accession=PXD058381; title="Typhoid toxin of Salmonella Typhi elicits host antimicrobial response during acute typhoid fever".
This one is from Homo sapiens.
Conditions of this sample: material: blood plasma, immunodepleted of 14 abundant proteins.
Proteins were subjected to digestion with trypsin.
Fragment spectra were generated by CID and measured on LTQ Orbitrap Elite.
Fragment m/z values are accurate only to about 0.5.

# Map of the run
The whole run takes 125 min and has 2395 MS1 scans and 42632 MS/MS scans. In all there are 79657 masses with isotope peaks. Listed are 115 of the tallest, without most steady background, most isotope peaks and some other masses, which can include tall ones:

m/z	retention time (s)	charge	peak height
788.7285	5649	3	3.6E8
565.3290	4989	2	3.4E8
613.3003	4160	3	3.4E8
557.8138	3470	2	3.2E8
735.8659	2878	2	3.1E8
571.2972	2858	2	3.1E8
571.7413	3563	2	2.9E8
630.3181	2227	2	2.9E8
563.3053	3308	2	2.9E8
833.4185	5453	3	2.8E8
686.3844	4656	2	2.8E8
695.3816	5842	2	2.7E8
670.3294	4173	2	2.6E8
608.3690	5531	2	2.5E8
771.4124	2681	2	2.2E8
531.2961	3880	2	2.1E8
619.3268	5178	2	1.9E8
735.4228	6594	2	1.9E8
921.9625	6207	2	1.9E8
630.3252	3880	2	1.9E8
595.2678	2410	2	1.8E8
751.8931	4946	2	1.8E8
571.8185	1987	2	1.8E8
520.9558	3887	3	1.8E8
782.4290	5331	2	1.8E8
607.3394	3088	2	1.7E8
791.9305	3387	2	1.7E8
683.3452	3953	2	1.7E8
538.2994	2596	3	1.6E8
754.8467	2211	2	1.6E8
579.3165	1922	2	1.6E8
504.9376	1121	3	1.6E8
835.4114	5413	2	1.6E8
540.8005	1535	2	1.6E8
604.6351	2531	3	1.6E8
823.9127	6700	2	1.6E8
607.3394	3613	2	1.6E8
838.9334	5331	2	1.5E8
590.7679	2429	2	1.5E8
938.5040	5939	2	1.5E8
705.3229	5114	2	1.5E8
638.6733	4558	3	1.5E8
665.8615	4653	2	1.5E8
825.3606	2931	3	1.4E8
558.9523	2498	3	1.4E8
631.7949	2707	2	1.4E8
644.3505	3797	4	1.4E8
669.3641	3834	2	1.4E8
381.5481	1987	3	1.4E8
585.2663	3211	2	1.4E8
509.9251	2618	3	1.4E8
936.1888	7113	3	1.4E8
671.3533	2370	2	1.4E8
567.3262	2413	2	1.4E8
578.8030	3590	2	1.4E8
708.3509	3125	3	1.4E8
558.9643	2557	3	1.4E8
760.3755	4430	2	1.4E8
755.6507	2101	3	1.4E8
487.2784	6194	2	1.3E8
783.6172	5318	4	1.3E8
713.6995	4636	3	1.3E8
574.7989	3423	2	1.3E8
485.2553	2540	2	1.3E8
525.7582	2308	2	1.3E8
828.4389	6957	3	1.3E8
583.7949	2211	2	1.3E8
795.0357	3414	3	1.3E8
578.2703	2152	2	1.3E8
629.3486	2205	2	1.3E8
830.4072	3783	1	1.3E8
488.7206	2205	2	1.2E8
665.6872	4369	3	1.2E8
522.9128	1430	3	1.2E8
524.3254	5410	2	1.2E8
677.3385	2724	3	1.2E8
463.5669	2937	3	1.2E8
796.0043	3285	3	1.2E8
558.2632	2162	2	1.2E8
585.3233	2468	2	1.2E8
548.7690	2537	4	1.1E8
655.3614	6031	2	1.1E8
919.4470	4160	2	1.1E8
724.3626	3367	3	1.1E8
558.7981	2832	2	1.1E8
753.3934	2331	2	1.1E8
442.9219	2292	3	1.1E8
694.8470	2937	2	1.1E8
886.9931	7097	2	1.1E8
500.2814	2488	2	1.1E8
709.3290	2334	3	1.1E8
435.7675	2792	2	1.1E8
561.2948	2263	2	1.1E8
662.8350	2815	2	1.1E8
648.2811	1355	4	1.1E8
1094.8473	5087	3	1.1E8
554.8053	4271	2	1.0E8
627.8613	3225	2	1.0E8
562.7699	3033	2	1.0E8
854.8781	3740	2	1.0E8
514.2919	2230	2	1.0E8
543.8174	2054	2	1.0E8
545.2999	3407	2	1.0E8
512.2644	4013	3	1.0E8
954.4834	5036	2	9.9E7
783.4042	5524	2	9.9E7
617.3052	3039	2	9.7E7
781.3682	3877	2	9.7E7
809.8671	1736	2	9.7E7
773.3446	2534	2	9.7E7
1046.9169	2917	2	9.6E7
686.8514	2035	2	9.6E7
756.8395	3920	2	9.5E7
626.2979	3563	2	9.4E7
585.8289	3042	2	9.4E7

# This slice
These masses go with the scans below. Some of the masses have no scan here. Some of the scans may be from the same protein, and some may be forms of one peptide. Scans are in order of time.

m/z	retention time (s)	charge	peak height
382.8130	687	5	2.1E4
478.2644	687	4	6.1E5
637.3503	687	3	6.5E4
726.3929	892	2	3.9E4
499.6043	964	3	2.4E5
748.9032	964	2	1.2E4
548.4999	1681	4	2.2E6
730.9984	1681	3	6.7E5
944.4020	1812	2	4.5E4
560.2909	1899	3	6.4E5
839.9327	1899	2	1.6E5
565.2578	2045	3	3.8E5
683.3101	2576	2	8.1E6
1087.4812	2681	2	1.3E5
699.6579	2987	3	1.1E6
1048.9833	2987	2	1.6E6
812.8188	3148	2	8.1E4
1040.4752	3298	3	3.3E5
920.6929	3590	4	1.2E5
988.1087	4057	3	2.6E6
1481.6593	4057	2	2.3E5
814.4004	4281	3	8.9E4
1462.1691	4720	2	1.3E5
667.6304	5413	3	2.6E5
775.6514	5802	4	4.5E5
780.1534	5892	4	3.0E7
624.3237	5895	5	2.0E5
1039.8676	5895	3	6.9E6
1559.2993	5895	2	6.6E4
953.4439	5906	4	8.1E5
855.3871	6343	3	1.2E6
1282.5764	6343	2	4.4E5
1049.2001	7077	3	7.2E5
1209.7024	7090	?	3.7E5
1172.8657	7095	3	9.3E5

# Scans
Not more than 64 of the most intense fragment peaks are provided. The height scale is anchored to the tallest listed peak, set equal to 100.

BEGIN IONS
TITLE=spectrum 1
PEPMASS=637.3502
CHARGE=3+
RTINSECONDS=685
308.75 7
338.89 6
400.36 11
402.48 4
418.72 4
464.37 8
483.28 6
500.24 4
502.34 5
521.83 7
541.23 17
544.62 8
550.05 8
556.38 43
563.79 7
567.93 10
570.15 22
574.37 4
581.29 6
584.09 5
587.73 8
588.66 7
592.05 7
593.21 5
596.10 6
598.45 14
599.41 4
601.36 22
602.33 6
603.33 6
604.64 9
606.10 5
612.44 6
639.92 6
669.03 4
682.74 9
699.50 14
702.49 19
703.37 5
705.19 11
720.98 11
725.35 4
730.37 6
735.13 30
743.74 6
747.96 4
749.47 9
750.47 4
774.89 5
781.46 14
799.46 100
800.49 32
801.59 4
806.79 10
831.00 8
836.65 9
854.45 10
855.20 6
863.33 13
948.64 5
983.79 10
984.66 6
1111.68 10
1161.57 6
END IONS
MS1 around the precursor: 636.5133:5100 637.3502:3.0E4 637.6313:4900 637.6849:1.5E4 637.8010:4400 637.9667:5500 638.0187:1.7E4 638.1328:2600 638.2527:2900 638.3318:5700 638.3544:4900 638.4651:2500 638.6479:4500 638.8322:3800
Top hit: GQQKAHVSFKPTVAQQR
Conf.: almost certain
Matched peaks:
502.34 → y4+
601.36 → y5+
702.49 → y6+
799.46 → y7+
400.36 → y7++
464.37 → y8++
581.29 → y10++
699.50 → y12++
735.13 → y13++
863.33 → y15++
749.47 → b7+
836.65 → b8+
418.72 → b8++
1111.68 → b10+
556.38 → b10++
705.19 → b13++
781.46 → y7-H2O+
602.33 → y5+ isotope
703.37 → y6+ isotope
750.47 → b7+ isotope
800.49 → y7+ isotope

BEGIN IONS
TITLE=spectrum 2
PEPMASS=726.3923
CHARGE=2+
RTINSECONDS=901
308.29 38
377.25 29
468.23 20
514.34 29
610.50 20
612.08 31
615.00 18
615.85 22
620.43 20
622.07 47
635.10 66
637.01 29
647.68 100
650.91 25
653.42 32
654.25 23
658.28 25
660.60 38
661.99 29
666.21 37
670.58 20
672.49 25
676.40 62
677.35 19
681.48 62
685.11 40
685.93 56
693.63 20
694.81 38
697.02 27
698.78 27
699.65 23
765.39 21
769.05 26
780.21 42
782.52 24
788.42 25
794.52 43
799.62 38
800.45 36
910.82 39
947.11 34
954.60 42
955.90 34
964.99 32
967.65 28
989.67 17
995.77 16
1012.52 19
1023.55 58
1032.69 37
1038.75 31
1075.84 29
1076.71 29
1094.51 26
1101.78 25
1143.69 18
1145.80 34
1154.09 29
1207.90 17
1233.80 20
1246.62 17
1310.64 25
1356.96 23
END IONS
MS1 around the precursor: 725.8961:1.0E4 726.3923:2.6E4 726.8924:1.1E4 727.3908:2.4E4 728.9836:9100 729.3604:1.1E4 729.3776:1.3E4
Top hit: AHVSFKPTVAQQ(-17.03)R
Conf.: less likely
Competing matches: AHVSFKPTVAQ(-17.03)QR - less likely
The fragments leave the site open.
Matched peaks, assuming the first:
782.52 → y7+
910.82 → y8+
308.29 → b3+
670.58 → b6+
967.65 → b9+
1038.75 → b10+
468.23 → y4-NH3+
765.39 → y7-NH3+
377.25 → b4-H2O+
514.34 → a5+

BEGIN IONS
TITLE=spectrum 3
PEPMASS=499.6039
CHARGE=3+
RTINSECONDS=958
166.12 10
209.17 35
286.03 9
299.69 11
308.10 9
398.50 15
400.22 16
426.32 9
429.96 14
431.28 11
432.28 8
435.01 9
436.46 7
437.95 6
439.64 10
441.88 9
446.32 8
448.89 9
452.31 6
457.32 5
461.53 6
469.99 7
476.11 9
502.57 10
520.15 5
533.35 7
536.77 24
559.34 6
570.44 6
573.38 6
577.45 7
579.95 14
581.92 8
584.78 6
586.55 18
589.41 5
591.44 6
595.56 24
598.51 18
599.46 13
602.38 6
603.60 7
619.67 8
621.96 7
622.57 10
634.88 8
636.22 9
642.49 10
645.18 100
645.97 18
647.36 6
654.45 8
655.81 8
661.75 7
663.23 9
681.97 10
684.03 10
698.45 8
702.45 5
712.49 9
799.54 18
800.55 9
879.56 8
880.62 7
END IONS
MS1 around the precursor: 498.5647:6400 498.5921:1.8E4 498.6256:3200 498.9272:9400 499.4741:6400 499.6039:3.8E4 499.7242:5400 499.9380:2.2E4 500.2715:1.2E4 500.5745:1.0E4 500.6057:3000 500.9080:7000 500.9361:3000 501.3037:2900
Compared with scan 1, this peptide measures about 413.24 Da lighter. Shared peaks include scan 1's y4+, y6+, y7+ and y7++. Moved by the same mass: that scan's b10+ to 698.45 (b6+ here).
Top hit: AHVS(+27.99)FKPTVAQQR
Conf.: highly likely
Matched peaks:
431.28 → y3+
502.57 → y4+
702.45 → y6+
799.54 → y7+
400.22 → y7++
595.56 → y10++
645.18 → y11++
476.11 → y12+++
209.17 → b2+
308.10 → b3+
570.44 → b5+
698.45 → b6+
398.50 → b7++
448.89 → b8++
441.88 → b12+++
800.55 → y7+ isotope

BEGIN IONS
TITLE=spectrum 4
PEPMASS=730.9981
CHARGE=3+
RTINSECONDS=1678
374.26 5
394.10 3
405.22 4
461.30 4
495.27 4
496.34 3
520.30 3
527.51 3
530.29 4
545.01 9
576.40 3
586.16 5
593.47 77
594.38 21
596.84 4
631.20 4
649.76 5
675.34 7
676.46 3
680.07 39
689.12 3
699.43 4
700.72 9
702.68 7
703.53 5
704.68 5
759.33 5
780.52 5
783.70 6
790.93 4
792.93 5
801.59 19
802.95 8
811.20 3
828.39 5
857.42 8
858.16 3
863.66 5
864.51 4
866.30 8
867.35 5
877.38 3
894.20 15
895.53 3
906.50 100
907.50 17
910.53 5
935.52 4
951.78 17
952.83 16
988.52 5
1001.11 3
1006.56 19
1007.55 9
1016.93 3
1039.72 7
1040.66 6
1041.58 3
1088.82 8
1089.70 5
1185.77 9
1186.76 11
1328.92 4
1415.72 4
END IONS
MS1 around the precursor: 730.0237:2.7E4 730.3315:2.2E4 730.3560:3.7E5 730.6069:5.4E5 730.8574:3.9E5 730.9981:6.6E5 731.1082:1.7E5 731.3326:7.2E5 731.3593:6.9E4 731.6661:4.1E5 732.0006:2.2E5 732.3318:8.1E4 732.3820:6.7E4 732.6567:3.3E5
Top hit: C(+57.02)EDGKWTEPPKC(+57.02)IEGQEK
Conf.: almost certain
Matched peaks:
461.30 → y4+
863.66 → y7+
1088.82 → y9+
545.01 → y9++
1185.77 → y10+
593.47 → y10++
1415.72 → y12+
894.20 → y15++
951.78 → y16++
405.22 → b3+
877.38 → b7+
1006.56 → b8+
866.30 → b14++
988.52 → b8-H2O+
801.59 → b13++ or y13++
864.51 → y7+ isotope
1007.55 → b8+ isotope
1089.70 → y9+ isotope

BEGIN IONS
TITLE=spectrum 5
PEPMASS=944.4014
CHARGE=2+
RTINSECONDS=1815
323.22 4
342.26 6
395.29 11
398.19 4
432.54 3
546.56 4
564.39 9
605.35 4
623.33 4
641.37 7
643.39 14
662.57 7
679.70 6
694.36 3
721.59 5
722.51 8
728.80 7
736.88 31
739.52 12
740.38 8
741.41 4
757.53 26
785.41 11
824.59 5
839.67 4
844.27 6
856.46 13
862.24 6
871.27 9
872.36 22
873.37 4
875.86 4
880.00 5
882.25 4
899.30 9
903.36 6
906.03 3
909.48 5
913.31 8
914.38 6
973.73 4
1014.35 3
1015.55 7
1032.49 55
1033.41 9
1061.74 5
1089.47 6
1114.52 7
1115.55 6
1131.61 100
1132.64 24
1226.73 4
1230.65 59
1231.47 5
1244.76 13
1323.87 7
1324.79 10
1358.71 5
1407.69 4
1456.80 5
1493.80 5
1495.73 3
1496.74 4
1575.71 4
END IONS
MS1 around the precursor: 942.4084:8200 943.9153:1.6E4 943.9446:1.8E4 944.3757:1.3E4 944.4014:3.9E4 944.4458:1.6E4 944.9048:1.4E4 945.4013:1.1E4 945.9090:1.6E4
Top hit: (+27.99)-NSADNKVVC(+57.02)SC(+57.02)TEGYR
Conf.: more likely than not
Matched peaks:
395.29 → y3+
785.41 → y6+
872.36 → y7+
1032.49 → y8+
1131.61 → y9+
1230.65 → y10+
1358.71 → y11+
736.88 → y12++
757.53 → b7+
856.46 → b8+
1493.80 → b13+
1114.52 → y9-NH3+
398.19 → b4-H2O+
641.37 → b6-NH3+
739.52 → b7-H2O+
873.37 → y7+ isotope
1033.41 → y8+ isotope
1115.55 → y9-NH3+ isotope
1132.64 → y9+ isotope
1231.47 → y10+ isotope

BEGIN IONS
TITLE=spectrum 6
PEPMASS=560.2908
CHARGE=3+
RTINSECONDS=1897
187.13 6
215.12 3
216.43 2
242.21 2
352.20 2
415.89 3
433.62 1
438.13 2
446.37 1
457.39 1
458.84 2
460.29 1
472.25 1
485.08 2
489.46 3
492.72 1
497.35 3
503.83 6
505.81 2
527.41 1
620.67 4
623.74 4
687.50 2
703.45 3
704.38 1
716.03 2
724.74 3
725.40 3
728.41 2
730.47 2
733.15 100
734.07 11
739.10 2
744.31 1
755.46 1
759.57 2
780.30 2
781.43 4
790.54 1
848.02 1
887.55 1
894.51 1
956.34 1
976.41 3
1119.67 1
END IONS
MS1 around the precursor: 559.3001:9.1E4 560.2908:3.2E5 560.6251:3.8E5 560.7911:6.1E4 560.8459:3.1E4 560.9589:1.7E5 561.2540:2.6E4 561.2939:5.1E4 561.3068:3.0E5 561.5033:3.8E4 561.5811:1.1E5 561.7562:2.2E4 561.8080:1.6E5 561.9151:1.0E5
Top hit: TLYKVQNEC(+57.02)PGITR
Conf.: highly likely
Matched peaks:
703.45 → y6+
352.20 → y6++
215.12 → b2+
976.41 → b8+
780.30 → y13-H2O++
187.13 → a2+
733.15 → y12++ or b6+
704.38 → y6+ isotope

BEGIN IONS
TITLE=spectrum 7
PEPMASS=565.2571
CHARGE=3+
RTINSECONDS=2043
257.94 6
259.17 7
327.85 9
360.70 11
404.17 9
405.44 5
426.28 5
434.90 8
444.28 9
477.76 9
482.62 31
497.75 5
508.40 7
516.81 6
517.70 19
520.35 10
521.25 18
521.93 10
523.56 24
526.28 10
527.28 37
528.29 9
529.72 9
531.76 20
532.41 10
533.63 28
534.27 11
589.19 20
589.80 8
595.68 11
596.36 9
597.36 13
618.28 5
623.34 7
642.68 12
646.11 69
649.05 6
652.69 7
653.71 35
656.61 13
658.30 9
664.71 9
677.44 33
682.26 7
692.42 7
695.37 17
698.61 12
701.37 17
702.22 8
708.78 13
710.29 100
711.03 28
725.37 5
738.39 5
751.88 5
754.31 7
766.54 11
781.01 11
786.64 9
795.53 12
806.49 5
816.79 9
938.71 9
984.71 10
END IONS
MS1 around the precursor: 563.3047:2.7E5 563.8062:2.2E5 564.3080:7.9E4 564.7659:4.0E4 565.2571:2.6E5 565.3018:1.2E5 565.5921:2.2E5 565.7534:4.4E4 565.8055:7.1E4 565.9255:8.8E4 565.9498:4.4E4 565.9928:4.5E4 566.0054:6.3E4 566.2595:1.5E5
Top hit: NC(+57.02)ELDVTC(+57.02)NIKN(+0.98)GR
Conf.: less likely
Competing matches: NC(+57.02)ELDVTC(+57.02)N(+0.98)IKNGR - less likely
The fragments leave the site open.
Matched peaks, assuming the first:
482.62 → y8++
531.76 → y9++
589.19 → y10++
646.11 → y11++
710.29 → y12++
527.28 → y13+++
404.17 → b3+

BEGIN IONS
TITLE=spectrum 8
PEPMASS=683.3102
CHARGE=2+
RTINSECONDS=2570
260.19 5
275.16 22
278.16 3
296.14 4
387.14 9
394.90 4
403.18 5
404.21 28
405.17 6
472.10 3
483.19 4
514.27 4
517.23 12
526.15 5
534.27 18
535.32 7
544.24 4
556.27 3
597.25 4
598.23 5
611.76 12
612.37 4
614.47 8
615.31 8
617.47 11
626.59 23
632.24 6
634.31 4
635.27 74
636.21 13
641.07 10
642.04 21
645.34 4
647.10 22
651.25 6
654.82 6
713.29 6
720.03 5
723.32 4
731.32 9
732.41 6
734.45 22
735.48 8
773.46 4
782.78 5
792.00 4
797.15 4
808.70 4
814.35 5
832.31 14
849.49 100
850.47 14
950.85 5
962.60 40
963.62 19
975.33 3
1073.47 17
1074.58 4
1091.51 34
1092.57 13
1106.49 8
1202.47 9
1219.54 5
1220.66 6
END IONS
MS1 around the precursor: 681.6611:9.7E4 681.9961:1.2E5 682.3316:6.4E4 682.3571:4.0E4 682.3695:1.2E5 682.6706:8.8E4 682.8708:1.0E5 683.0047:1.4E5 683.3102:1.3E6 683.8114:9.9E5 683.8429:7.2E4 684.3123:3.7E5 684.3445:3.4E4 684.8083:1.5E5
Top hit: NC(+57.02)ELDVTC(+57.02)NIK
Conf.: almost certain
Matched peaks:
260.19 → y2+
534.27 → y4+
635.27 → y5+
734.45 → y6+
849.49 → y7+
962.60 → y8+
1091.51 → y9+
626.59 → y10++
275.16 → b2+
404.21 → b3+
517.23 → b4+
632.24 → b5+
731.32 → b6+
832.31 → b7+
1106.49 → b9+
1219.54 → b10+
1073.47 → y9-H2O+
387.14 → b3-NH3+
615.31 → b5-NH3+
713.29 → b6-H2O+
814.35 → b7-H2O+
975.33 → b8-NH3+
1202.47 → b10-NH3+
617.47 → y10-H2O++ or y5-H2O+
405.17 → b3+ isotope
535.32 → y4+ isotope
636.21 → y5+ isotope
735.48 → y6+ isotope
850.47 → y7+ isotope
963.62 → y8+ isotope
1092.57 → y9+ isotope

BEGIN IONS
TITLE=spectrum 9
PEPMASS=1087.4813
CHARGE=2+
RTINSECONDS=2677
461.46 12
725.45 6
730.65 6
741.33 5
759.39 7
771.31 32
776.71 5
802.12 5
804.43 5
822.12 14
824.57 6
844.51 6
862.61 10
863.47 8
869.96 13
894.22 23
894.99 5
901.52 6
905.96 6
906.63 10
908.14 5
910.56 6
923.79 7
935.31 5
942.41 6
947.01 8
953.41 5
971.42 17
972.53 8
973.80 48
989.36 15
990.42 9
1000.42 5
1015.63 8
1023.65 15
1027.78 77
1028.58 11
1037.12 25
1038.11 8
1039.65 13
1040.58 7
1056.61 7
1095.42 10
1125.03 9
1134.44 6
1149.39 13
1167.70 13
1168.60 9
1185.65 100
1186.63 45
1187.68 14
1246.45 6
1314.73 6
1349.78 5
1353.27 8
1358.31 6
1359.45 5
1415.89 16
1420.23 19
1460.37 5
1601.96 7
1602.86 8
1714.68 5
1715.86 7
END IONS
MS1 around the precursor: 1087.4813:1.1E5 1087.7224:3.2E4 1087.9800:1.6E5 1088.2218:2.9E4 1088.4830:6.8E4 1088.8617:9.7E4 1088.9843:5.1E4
Top hit: C(+39.99)EDGKWTEPPKC(+57.02)IEGQEK
Conf.: about even
Matched peaks:
461.46 → y4+
1185.65 → y10+
1314.73 → y11+
1415.89 → y12+
1601.96 → y13+
894.22 → y15++
759.39 → b6+
989.36 → b8+
1167.70 → y10-H2O+
741.33 → b6-H2O+
971.42 → b8-H2O+
990.42 → b8+ isotope
1168.60 → y10-H2O+ isotope
1186.63 → y10+ isotope
1602.86 → y13+ isotope

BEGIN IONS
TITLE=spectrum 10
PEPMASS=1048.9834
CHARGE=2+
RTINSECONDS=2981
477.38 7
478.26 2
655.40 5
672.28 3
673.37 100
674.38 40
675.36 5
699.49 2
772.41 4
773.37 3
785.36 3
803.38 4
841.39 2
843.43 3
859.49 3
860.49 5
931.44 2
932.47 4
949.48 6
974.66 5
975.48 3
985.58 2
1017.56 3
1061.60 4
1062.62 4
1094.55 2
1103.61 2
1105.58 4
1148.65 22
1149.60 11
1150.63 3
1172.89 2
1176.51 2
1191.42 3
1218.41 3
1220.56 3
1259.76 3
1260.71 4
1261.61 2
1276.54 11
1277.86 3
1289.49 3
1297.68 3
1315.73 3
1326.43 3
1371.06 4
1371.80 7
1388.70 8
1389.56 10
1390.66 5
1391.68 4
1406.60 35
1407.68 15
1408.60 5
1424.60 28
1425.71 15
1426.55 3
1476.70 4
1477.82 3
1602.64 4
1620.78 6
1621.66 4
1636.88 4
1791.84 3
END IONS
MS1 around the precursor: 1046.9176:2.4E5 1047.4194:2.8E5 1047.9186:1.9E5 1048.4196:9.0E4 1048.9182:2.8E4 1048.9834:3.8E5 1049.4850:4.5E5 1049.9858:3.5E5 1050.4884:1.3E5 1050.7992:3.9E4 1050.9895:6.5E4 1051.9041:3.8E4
Top hit: SQASSC(+57.02)SLQSSDSVPVGLC(+57.02)K
Conf.: almost certain
Matched peaks:
477.38 → y4+
673.37 → y6+
772.41 → y7+
859.49 → y8+
974.66 → y9+
1061.60 → y10+
1148.65 → y11+
1276.54 → y12+
1389.56 → y13+
1476.70 → y14+
1636.88 → y15+
949.48 → b9+
1424.60 → b14+
1620.78 → b16+
655.40 → y6-H2O+
1259.76 → y12-NH3+
1371.80 → y13-H2O+
803.38 → b8-H2O+
931.44 → b9-H2O+
932.47 → b9-NH3+
1105.58 → b11-H2O+
1220.56 → b12-H2O+
1406.60 → b14-H2O+
1602.64 → b16-H2O+
1297.68 → a13+
478.26 → y4+ isotope
674.38 → y6+ isotope
975.48 → y9+ isotope
1149.60 → y11+ isotope
1390.66 → y13+ isotope
1425.71 → b14+ isotope
1477.82 → y14+ isotope
1621.66 → b16+ isotope

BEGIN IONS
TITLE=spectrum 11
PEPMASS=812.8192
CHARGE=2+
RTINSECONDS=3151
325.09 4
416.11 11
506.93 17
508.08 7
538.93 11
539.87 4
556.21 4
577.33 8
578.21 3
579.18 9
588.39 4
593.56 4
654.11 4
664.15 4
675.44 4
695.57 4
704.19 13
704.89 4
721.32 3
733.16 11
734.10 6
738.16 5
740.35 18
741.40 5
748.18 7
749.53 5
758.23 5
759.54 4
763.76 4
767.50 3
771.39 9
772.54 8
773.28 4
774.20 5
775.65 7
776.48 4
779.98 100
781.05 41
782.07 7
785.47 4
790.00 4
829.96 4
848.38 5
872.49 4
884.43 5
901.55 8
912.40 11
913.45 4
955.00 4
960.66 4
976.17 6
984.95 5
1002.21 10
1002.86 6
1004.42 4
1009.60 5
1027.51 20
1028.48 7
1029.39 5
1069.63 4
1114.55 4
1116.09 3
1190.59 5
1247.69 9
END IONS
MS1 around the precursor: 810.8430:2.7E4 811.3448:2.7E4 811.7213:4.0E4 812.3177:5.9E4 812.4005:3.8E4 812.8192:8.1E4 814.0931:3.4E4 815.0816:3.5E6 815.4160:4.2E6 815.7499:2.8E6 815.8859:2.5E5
Top hit: no reliable match

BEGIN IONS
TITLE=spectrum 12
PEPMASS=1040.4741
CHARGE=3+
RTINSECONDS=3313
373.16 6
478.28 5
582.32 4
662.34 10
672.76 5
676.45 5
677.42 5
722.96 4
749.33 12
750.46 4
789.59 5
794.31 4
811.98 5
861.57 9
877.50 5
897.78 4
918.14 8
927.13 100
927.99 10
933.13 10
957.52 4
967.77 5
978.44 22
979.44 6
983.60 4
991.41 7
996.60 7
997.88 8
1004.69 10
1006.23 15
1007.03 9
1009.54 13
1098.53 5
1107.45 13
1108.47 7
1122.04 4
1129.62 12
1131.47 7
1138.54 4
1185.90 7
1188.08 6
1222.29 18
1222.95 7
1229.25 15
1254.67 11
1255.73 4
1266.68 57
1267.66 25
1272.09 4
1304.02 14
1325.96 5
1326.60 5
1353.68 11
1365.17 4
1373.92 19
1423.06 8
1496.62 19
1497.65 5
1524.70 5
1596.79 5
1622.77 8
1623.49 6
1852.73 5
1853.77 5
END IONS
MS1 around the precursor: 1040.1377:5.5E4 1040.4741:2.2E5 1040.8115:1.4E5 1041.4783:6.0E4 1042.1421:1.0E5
Top hit: RSVAVYGQYGGQPC(+57.02)VGN(+0.98)AFETQSC(+57.02)EPTR
Conf.: more likely than not
Competing matches: RSVAVYGQYGGQ(+0.98)PC(+57.02)VGNAFETQSC(+57.02)EPTR - less likely; RSVAVYGQYGGQPC(+57.02)VGNAFETQSC(+57.02)EPTR with an M+1 precursor - less likely
Matched peaks, assuming the first:
373.16 → y3+
662.34 → y5+
749.33 → y6+
877.50 → y7+
978.44 → y8+
1107.45 → y9+
1254.67 → y10+
1596.79 → y14+
927.13 → y16++
991.41 → y17++
1222.29 → y22++
1304.02 → y23++
1353.68 → y24++
676.45 → b6+
861.57 → b8+
1138.54 → b11+
1266.68 → b12+
1622.77 → b15+
811.98 → b15++
1122.04 → b21++
1373.92 → b25++
1423.06 → b26++
997.88 → b19-H2O++
1365.17 → b25-H2O++
996.60 → a9+
750.46 → y6+ isotope
979.44 → y8+ isotope
1108.47 → y9+ isotope
1255.73 → y10+ isotope
1267.66 → b12+ isotope

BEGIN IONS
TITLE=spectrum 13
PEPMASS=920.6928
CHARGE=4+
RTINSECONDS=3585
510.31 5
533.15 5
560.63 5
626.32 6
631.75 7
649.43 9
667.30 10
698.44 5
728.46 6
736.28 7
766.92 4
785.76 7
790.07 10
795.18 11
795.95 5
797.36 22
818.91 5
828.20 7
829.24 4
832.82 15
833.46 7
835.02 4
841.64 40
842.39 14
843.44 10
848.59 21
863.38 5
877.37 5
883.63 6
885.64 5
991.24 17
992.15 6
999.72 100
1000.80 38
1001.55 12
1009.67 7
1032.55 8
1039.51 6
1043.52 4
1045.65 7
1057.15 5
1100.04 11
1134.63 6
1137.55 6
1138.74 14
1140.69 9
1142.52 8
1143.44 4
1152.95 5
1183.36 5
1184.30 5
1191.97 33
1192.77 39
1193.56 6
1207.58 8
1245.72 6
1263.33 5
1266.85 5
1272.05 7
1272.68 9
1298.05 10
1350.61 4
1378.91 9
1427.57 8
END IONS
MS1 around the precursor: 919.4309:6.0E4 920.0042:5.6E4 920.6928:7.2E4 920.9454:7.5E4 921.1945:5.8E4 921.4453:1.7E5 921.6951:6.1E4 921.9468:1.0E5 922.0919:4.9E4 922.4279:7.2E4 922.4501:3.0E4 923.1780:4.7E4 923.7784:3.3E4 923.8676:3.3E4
Top hit: KKIYMTC(+57.02)PDC(+57.02)PSSIPTDSSN(+0.98)HQVLEAATESLAK
Conf.: about even
Competing matches: KKIYMTC(+57.02)PDC(+57.02)PSSIPTDSSNHQVLEAATESLAK with an M+1 precursor - less likely
Deamidation and a 13C precursor both add about 1 Da.
Matched peaks, assuming the first:
1032.55 → y10+
999.72 → y19++
667.30 → y19+++
1100.04 → y21++
1191.97 → y23++
795.18 → y23+++
1272.05 → y24++
848.59 → y24+++
1137.55 → b9+
649.43 → b10++
841.64 → b14++
1142.52 → b20++
991.24 → y19-H2O++

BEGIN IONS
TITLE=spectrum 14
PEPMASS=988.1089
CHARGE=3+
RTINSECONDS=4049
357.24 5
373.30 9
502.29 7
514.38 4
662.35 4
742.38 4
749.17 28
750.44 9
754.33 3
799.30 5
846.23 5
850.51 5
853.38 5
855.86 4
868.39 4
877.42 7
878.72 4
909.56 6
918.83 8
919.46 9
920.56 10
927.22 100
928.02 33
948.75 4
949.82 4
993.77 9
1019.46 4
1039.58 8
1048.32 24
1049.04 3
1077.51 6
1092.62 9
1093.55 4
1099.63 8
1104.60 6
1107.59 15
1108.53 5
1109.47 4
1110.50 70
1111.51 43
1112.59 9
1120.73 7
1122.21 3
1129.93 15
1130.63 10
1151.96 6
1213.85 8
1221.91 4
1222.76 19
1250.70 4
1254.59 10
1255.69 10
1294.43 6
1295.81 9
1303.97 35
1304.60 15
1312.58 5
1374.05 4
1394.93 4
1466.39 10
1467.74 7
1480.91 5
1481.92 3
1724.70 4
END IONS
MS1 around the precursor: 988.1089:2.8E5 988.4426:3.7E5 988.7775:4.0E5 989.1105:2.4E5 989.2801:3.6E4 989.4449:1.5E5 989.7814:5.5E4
Top hit: SVAVYGQYGGQPC(+57.02)VGNAFETQSC(+57.02)EPTR
Conf.: almost certain
Matched peaks:
373.30 → y3+
662.35 → y5+
877.42 → y7+
1254.59 → y10+
878.72 → y15++
927.22 → y16++
1019.46 → y18++
1048.32 → y19++
1129.93 → y20++
1303.97 → y23++
357.24 → b4+
868.39 → b8+
1110.50 → b11+
1295.81 → b24++
850.51 → b8-H2O+
1092.62 → b11-H2O+
919.46 → b18-H2O++
749.17 → y13++ or y6+
1107.59 → y9+ or b21++
1111.51 → b11+ isotope

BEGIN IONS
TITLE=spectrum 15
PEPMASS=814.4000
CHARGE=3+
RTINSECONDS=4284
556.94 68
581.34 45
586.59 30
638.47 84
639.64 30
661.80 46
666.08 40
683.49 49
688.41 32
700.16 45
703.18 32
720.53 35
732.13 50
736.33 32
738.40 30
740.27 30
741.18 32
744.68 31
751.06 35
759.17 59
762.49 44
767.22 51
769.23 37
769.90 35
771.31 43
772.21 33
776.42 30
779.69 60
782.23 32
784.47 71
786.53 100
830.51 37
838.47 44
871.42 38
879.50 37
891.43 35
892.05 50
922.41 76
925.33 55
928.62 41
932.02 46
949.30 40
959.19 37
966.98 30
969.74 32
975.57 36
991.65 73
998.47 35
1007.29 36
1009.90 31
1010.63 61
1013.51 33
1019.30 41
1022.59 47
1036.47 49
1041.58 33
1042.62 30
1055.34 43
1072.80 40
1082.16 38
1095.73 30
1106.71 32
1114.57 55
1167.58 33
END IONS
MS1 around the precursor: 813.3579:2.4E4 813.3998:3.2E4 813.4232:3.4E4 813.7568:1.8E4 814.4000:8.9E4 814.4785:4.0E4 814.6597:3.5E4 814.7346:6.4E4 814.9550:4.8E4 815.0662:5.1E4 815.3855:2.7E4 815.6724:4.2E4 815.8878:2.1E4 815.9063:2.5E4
Top hit: (+27.99)-RLIDQYGTHYLQSGSLGGEYR
Conf.: more likely than not
Matched peaks:
581.34 → y5+
838.47 → y8+
925.33 → y9+
784.47 → y14++
1072.80 → y19++
975.57 → b8+
638.47 → b10++
759.17 → b12++
1095.73 → b9-NH3+

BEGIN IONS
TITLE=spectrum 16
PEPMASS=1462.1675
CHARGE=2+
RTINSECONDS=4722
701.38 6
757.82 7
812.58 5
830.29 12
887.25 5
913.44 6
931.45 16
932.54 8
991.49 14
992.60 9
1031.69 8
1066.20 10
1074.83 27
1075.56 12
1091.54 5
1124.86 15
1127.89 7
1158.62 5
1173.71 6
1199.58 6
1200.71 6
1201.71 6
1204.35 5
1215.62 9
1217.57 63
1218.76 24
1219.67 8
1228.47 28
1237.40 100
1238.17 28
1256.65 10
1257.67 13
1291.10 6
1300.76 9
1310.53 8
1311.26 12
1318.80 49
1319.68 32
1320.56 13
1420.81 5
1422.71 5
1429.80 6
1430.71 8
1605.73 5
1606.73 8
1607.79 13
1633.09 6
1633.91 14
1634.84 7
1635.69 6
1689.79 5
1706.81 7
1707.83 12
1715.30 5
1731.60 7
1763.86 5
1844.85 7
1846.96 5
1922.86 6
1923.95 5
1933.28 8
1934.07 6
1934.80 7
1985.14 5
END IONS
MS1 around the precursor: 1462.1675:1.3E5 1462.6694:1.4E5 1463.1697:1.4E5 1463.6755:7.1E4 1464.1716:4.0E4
Top hit: TWYPEVPKC(+57.02)EWETPEGC(+57.02)EQVLTGK
Conf.: highly likely
Matched peaks:
991.49 → y9+
1217.57 → y11+
1318.80 → y12+
1633.91 → y14+
1922.86 → y16+
1074.83 → y18++
1237.40 → y21++
1605.73 → b12+
1706.81 → b13+
1075.56 → b17++
1199.58 → y11-H2O+
1300.76 → y12-H2O+
1429.80 → y13-H2O+
1430.71 → y13-NH3+
1689.79 → b13-NH3+
992.60 → y9+ isotope
1218.76 → y11+ isotope
1319.68 → y12+ isotope
1634.84 → y14+ isotope
1923.95 → y16+ isotope

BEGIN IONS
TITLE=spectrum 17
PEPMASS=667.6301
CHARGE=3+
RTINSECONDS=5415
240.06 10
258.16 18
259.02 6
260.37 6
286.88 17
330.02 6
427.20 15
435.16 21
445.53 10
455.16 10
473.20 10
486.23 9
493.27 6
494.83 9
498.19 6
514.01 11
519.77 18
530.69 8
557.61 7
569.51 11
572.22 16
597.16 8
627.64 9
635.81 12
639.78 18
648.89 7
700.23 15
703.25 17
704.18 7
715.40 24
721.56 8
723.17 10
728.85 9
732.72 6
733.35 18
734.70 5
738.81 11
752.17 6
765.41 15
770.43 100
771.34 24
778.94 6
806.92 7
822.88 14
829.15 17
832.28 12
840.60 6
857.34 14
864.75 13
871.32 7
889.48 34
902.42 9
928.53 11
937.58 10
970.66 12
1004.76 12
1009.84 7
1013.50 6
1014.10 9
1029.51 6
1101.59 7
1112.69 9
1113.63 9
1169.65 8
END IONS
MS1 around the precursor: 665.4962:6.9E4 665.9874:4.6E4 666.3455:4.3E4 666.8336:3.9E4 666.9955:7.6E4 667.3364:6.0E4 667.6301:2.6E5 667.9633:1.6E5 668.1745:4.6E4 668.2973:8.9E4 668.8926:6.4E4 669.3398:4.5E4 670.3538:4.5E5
Top hit: C(+39.99)GEDLRWLVGEMHC(+57.02)QK
Conf.: more likely than not
Matched peaks:
435.16 → y3+
572.22 → y4+
703.25 → y5+
832.28 → y6+
889.48 → y7+
494.83 → y8++
1101.59 → y9+
778.94 → y12++
519.77 → y12+++
330.02 → b3+
1013.50 → b8+
1169.65 → b10+
715.40 → b12++
258.16 → y2-NH3+
871.32 → y7-H2O+
498.19 → b8-H2O++
704.18 → y5+ isotope

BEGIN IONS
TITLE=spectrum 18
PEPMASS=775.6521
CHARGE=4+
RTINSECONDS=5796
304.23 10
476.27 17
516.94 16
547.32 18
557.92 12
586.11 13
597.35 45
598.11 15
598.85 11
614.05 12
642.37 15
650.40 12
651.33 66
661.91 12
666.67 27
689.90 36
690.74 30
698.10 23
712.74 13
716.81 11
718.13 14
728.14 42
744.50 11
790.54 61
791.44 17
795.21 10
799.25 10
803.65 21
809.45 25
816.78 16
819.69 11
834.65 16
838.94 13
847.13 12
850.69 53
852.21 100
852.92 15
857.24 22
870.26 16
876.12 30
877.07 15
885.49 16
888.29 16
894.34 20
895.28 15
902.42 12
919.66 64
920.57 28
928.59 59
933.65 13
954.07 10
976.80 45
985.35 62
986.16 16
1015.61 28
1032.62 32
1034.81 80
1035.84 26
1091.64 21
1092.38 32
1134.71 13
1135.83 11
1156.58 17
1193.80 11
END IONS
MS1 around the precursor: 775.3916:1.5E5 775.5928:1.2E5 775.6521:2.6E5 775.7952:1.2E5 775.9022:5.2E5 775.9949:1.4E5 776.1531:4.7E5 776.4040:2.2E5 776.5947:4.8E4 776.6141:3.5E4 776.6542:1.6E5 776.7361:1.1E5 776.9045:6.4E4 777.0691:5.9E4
Top hit: SILQMSLD(-18.01)HHIVTPLTSLVIENEAGDER
Conf.: less likely
Competing matches: SILQMSLDHHIVT(-18.01)PLTSLVIENEAGDER - less likely; S(-18.01)ILQMSLDHHIVTPLTSLVIENEAGDER - less likely; SILQMS(-18.01)LDHHIVTPLTSLVIENEAGDER - less likely
The fragments leave the site open.
Matched peaks, assuming the first:
304.23 → y2+
476.27 → y4+
547.32 → y5+
790.54 → y7+
919.66 → y8+
1032.62 → y9+
516.94 → y9++
666.67 → y12++
744.50 → y20+++
834.65 → b15++
928.59 → b17++
985.35 → b18++
1034.81 → b19++
728.14 → b20+++
852.21 → b23+++
1015.61 → y9-NH3+
791.44 → y7+ isotope
920.57 → y8+ isotope

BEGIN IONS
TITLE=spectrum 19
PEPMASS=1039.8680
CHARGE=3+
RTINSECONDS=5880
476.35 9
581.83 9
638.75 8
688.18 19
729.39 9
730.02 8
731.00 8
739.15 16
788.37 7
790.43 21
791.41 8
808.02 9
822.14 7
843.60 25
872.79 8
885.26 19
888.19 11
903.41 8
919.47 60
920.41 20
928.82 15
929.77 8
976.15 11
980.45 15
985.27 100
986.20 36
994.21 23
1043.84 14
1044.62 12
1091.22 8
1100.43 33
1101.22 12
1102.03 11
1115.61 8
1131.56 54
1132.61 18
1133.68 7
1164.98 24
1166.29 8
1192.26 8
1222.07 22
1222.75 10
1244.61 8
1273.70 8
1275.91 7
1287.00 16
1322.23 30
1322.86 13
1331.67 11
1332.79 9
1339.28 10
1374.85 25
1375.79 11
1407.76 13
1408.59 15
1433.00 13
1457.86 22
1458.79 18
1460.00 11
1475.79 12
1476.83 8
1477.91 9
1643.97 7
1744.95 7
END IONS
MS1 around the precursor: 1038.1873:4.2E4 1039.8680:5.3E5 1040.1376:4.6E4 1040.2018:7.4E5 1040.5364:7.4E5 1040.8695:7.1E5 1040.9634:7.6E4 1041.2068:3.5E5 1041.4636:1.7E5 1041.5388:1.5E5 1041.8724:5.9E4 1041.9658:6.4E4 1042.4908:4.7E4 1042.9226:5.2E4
Top hit: SILQMSLDHHIVTPLTSLVIENEAGDER
Conf.: almost certain
Matched peaks:
476.35 → y4+
790.43 → y7+
919.47 → y8+
1131.56 → y10+
1244.61 → y11+
1331.67 → y12+
1433.00 → y13+
822.14 → y15++
872.79 → y16++
1115.61 → y20++
581.83 → b10++
1275.91 → b11+
638.75 → b11++
1374.85 → b12+
688.18 → b12++
1475.79 → b13+
843.60 → b15++
994.21 → b18++
1043.84 → b19++
1100.43 → b20++
1164.98 → b21++
1222.07 → b22++
1407.76 → b26++
1457.86 → b13-H2O+
885.26 → b16-H2O++
928.82 → b17-H2O++
985.27 → b18-H2O++
1091.22 → b20-H2O++
791.41 → y7+ isotope
920.41 → y8+ isotope
1132.61 → y10+ isotope
1332.79 → y12+ isotope
1375.79 → b12+ isotope
1458.79 → b13-H2O+ isotope
1476.83 → b13+ isotope

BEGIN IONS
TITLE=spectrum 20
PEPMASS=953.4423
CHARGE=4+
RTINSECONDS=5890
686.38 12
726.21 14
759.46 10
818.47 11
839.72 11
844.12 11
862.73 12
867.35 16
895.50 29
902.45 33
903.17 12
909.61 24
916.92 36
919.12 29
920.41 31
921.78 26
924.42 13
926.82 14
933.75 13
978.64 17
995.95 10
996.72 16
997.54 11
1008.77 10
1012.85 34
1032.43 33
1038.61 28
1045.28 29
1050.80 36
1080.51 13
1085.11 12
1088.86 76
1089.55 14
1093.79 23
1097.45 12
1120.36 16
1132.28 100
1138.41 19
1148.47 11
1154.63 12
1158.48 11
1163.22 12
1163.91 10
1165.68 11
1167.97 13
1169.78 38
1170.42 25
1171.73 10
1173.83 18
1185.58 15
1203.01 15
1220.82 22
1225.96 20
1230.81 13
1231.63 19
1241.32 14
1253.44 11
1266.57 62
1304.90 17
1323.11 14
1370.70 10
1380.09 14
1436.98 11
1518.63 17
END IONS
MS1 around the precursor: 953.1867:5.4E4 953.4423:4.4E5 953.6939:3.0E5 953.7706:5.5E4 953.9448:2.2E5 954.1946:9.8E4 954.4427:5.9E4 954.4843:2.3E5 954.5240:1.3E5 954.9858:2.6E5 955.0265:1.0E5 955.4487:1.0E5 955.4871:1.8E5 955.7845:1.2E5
Top hit: GM(+15.99)VLDENYNNLANAVISVSGIN(+0.98)HDVTSGDHGDYFR
Conf.: about even
Competing matches: GM(+15.99)VLDENYNNLAN(+0.98)AVISVSGINHDVTSGDHGDYFR - less likely; GM(+15.99)VLDENYNNLANAVISVSGINHDVTSGDHGDYFR with an M+1 precursor - less likely
Matched peaks, assuming the first:
1154.63 → y10+
1253.44 → y11+
1032.43 → y19++
1088.86 → y20++
1266.57 → y24++
1323.11 → y25++
1012.85 → y28+++
1050.80 → y29+++
1132.28 → y31+++
1148.47 → b10-H2O+
920.41 → b8-H2O+ or y26+++
1138.41 → y21++ or a10+
1380.09 → y26++ or b26++
1518.63 → y28++ or b14-NH3+

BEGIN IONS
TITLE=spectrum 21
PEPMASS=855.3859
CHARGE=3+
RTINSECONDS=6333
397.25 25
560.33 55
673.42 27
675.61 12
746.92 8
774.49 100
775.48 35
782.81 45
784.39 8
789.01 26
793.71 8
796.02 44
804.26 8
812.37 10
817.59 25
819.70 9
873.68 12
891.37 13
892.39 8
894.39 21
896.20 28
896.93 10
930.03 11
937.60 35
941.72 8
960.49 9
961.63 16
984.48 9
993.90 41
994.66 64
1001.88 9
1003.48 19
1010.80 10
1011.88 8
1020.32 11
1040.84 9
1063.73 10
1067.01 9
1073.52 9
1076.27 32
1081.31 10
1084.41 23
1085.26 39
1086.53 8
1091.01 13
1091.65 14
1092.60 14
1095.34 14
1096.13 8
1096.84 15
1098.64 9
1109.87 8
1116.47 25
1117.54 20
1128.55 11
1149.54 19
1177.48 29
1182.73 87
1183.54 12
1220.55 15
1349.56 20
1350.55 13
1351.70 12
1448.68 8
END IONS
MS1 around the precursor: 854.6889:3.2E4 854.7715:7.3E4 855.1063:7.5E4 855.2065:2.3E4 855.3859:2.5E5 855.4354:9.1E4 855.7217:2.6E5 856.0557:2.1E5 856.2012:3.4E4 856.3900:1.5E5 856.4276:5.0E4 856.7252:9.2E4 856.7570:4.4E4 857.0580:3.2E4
Top hit: SLPGESEEMMEEVDQVTLYSYK
Conf.: almost certain
Matched peaks:
397.25 → y3+
560.33 → y4+
673.42 → y5+
774.49 → y6+
1116.47 → y9+
1182.73 → y20++
960.49 → b9+
1220.55 → b11+
1349.56 → b12+
675.61 → b12++
1448.68 → b13+
782.81 → b14++
896.20 → b16++
1098.64 → y9-H2O+
793.71 → y13-H2O++
1073.52 → b10-H2O+
937.60 → b17-H2O++
993.90 → b18-H2O++
775.48 → y6+ isotope
1117.54 → y9+ isotope
1350.55 → b12+ isotope

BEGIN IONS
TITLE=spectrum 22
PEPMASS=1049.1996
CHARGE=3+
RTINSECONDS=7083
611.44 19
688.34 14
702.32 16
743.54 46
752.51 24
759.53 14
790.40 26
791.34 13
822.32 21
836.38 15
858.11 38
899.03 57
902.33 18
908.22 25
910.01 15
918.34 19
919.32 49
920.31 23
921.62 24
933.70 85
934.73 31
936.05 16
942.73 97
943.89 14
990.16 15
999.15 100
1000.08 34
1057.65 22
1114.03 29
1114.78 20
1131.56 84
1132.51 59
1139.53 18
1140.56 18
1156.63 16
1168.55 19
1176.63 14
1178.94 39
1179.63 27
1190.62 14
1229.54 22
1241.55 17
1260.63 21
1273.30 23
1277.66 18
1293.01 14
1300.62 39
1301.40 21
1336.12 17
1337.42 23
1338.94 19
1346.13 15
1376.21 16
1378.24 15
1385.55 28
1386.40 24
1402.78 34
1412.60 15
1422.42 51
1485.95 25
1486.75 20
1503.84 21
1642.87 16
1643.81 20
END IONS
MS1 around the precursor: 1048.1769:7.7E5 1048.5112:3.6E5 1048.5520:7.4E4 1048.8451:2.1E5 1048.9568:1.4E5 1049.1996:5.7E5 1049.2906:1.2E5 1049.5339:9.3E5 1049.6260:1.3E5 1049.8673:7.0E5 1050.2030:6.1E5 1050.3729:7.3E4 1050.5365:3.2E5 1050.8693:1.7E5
Against scan 19, this peptide measures about 27.99 Da heavier. Recurring here: that scan's y7+, y8+, y10+ and y15++. Moved by the same mass, divided by the ion's charge: that scan's b13+ to 1503.84, b19++ to 1057.65, b20++ to 1114.03, b21++ to 1178.94.
Top hit: (+27.99)-SILQMSLDHHIVTPLTSLVIENEAGDER
Conf.: more likely than not
Competing matches: S(+27.99)ILQMSLDHHIVTPLTSLVIENEAGDER - less likely
The fragments leave the site open.
Matched peaks, assuming the first:
790.40 → y7+
919.32 → y8+
1131.56 → y10+
1642.87 → y15+
822.32 → y15++
1229.54 → y22++
1273.30 → y23++
1338.94 → y24++
688.34 → b6+
1190.62 → b10+
1503.84 → b13+
752.51 → b13++
908.22 → b16++
1057.65 → b19++
1114.03 → b20++
1178.94 → b21++
1300.62 → b23++
1336.12 → b24++
910.01 → b25+++
902.33 → y8-NH3+
899.03 → b16-H2O++
999.15 → b18-H2O++
743.54 → b20+++ or b13-H2O++
1402.78 → b12+ or y25++
791.34 → y7+ isotope
920.31 → y8+ isotope
1132.51 → y10+ isotope

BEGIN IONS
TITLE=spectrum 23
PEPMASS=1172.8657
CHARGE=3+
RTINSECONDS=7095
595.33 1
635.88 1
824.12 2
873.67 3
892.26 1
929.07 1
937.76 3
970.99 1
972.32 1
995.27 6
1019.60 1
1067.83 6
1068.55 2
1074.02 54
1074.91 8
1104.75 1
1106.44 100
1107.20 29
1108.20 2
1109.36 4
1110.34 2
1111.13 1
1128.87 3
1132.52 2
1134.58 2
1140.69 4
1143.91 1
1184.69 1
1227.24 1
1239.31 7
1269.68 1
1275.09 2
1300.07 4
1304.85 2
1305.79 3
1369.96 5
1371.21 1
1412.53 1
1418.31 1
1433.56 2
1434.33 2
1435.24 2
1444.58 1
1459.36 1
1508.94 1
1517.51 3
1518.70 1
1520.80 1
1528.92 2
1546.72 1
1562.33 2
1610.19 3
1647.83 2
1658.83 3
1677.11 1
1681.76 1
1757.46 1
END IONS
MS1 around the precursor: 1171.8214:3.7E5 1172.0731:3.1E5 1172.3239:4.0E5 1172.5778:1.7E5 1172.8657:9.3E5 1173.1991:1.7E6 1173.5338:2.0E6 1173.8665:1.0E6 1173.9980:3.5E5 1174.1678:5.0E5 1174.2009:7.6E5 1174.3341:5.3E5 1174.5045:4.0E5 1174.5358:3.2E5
Top hit: SLPGES(+79.97)EEMMEEVDQVTLYSYKVQSTITSR
Conf.: more likely than not
Competing matches: S(+79.97)LPGESEEMMEEVDQVTLYSYKVQSTITSR - less likely
The fragments leave the site open.
Matched peaks, assuming the first:
995.27 → y17++
1109.36 → y19++
1239.31 → y21++
1517.51 → y25++
1074.02 → y27+++
1658.83 → y28++
1106.44 → y28+++

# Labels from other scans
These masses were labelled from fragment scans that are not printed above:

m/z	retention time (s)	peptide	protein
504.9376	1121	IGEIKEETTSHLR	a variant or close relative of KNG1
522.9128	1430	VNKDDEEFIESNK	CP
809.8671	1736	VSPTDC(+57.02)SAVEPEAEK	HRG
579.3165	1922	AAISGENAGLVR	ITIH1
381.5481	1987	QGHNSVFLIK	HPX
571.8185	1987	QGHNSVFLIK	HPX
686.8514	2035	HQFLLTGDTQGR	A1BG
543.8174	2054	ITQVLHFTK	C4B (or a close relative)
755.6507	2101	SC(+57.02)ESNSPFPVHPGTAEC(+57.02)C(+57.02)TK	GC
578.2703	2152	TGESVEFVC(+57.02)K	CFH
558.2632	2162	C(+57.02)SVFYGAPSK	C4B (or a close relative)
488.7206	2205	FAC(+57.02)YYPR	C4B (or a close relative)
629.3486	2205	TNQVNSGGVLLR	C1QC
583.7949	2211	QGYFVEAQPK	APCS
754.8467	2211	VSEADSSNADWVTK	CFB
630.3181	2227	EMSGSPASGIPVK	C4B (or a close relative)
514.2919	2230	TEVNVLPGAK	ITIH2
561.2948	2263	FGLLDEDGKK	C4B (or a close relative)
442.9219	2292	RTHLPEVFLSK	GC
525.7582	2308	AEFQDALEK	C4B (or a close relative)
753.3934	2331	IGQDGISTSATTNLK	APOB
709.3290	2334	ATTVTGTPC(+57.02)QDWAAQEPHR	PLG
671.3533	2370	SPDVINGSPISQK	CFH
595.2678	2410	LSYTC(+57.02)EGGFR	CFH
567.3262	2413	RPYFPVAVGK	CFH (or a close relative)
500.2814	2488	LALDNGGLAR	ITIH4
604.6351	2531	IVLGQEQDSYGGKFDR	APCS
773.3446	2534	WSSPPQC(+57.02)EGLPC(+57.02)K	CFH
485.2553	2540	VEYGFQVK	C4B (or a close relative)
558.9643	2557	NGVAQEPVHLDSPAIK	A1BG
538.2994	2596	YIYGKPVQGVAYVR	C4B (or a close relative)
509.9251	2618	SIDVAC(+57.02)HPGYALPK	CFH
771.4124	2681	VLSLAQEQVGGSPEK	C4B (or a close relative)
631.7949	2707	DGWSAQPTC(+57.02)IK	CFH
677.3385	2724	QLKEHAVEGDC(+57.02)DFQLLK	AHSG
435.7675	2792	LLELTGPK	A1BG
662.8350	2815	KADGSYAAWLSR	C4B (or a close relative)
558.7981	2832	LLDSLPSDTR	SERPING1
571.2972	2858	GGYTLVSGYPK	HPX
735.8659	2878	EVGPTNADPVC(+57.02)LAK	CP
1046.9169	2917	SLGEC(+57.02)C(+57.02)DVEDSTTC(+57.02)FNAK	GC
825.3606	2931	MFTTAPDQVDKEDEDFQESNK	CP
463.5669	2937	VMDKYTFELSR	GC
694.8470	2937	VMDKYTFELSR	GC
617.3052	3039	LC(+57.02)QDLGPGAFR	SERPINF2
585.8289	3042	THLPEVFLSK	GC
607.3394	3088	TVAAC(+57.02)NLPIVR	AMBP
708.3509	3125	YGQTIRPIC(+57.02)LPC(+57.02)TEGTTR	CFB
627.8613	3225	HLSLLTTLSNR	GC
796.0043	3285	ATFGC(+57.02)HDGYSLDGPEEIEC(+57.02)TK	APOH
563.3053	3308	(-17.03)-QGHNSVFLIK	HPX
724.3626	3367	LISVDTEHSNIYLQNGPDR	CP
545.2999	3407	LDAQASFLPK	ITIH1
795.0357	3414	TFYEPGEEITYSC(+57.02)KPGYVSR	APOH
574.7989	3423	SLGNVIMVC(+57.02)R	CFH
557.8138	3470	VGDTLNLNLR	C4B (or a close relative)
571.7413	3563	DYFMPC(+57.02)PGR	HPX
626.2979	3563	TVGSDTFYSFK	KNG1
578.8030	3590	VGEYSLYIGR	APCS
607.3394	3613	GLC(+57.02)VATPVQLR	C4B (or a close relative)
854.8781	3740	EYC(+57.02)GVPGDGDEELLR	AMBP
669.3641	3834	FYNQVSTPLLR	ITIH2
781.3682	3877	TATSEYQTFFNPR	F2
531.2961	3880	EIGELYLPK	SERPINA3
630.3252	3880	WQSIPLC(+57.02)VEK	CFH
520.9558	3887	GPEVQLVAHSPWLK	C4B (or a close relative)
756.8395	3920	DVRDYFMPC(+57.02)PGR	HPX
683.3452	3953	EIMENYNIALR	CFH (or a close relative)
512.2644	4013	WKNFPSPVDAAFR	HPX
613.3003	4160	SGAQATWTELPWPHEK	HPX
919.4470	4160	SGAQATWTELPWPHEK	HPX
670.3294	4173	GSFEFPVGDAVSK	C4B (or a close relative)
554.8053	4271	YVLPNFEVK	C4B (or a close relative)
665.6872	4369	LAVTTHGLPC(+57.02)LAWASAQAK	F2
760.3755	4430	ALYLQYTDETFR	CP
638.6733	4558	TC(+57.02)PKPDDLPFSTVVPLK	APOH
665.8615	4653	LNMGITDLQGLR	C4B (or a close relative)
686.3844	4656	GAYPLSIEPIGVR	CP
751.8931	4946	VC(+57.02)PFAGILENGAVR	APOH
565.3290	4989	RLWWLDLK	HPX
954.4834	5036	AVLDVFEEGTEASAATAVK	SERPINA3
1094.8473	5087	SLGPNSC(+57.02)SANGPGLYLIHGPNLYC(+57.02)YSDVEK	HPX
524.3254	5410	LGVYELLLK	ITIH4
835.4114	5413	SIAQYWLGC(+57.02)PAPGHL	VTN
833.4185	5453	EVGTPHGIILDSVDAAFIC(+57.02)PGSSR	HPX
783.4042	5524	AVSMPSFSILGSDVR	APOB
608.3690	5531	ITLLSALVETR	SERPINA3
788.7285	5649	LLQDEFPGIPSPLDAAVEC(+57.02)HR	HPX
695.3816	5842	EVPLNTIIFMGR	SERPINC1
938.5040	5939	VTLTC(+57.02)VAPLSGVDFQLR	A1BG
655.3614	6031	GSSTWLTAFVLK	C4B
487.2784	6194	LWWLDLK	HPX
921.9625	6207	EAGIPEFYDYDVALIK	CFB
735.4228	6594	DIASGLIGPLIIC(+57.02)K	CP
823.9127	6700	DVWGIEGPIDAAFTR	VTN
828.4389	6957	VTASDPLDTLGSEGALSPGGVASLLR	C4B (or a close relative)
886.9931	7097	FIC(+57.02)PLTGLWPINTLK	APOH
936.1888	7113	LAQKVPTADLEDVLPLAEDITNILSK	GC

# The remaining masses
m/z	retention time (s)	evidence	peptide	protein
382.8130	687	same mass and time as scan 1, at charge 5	GQQKAHVSFKPTVAQQR	ITIH2
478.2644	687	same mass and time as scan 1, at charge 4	GQQKAHVSFKPTVAQQR	ITIH2
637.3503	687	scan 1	GQQKAHVSFKPTVAQQR	ITIH2
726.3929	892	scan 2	AHVSFKPTVAQQ(-17.03)R (only a guess)	ITIH2, if the peptide is right
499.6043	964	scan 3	AHVS(+27.99)FKPTVAQQR	ITIH2
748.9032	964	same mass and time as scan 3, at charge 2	AHVS(+27.99)FKPTVAQQR	ITIH2
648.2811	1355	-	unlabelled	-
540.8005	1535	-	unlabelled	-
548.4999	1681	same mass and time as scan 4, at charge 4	C(+57.02)EDGKWTEPPKC(+57.02)IEGQEK	F13B
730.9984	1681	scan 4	C(+57.02)EDGKWTEPPKC(+57.02)IEGQEK	F13B
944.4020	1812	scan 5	(+27.99)-NSADNKVVC(+57.02)SC(+57.02)TEGYR (uncertain)	F9, if the peptide is right
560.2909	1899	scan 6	TLYKVQNEC(+57.02)PGITR	CPN1
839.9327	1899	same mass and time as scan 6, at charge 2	TLYKVQNEC(+57.02)PGITR	CPN1
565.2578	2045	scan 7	NC(+57.02)ELDVTC(+57.02)NIKN(+0.98)GR (only a guess)	F9, if the peptide is right
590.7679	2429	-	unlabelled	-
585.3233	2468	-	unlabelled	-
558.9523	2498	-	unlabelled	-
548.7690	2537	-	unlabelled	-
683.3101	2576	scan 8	NC(+57.02)ELDVTC(+57.02)NIK	F9
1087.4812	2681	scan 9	C(+39.99)EDGKWTEPPKC(+57.02)IEGQEK (only a guess)	F13B, if the peptide is right
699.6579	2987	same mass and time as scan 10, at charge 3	SQASSC(+57.02)SLQSSDSVPVGLC(+57.02)K	FETUB
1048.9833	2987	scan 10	SQASSC(+57.02)SLQSSDSVPVGLC(+57.02)K	FETUB
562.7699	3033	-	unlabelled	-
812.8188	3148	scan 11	unlabelled	-
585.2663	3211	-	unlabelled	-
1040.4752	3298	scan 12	RSVAVYGQYGGQPC(+57.02)VGN(+0.98)AFETQSC(+57.02)EPTR (modification uncertain)	C7
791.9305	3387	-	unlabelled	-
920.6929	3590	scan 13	KKIYMTC(+57.02)PDC(+57.02)PSSIPTDSSN(+0.98)HQVLEAATESLAK (only a guess)	FETUB, if the peptide is right
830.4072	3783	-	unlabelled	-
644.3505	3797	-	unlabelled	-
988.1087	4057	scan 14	SVAVYGQYGGQPC(+57.02)VGNAFETQSC(+57.02)EPTR	C7
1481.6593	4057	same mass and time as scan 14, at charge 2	SVAVYGQYGGQPC(+57.02)VGNAFETQSC(+57.02)EPTR	C7
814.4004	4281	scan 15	(+27.99)-RLIDQYGTHYLQSGSLGGEYR (uncertain)	C7, if the peptide is right
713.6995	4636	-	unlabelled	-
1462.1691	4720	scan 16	TWYPEVPKC(+57.02)EWETPEGC(+57.02)EQVLTGK	C4BPA
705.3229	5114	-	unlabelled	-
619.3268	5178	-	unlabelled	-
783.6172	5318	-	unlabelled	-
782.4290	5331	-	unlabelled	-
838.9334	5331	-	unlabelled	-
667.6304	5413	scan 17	C(+39.99)GEDLRWLVGEMHC(+57.02)QK (uncertain)	C7, if the peptide is right
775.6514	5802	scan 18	SILQMSLD(-18.01)HHIVTPLTSLVIENEAGDER (only a guess)	ITIH2, if the peptide is right
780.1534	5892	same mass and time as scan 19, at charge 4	SILQMSLDHHIVTPLTSLVIENEAGDER	ITIH2
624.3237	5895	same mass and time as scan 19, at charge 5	SILQMSLDHHIVTPLTSLVIENEAGDER	ITIH2
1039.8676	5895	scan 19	SILQMSLDHHIVTPLTSLVIENEAGDER	ITIH2
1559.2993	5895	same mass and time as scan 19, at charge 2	SILQMSLDHHIVTPLTSLVIENEAGDER	ITIH2
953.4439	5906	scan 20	GM(+15.99)VLDENYNNLANAVISVSGIN(+0.98)HDVTSGDHGDYFR (modification uncertain)	CPN1
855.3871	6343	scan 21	SLPGESEEMMEEVDQVTLYSYK	ITIH2
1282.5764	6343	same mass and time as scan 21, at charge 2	SLPGESEEMMEEVDQVTLYSYK	ITIH2
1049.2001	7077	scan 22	(+27.99)-SILQMSLDHHIVTPLTSLVIENEAGDER (uncertain)	ITIH2, if the peptide is right
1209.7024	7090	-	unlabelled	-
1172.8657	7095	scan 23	SLPGES(+79.97)EEMMEEVDQVTLYSYKVQSTITSR (site uncertain)	ITIH2

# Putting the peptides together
- Scans 1, 3, 19, 21 and 23: 5 peptides of Inter-alpha-trypsin inhibitor heavy chain H2 (ITIH2, P19823). These scans cover residues 55-84, 243-259 and 611-638 of its 946 residues. Scans 2, 18 and 22 may belong here too.
- Scans 6 and 20: 2 peptides of Carboxypeptidase N catalytic chain (CPN1, P15169). These scans cover residues 34-47 and 344-378 of its 458 residues.
- Scans 12 and 14: 2 peptides of Complement component C7 (C7, P10643). These scans cover residues 50-77 of its 843 residues. Scans 15 and 17 may belong here too.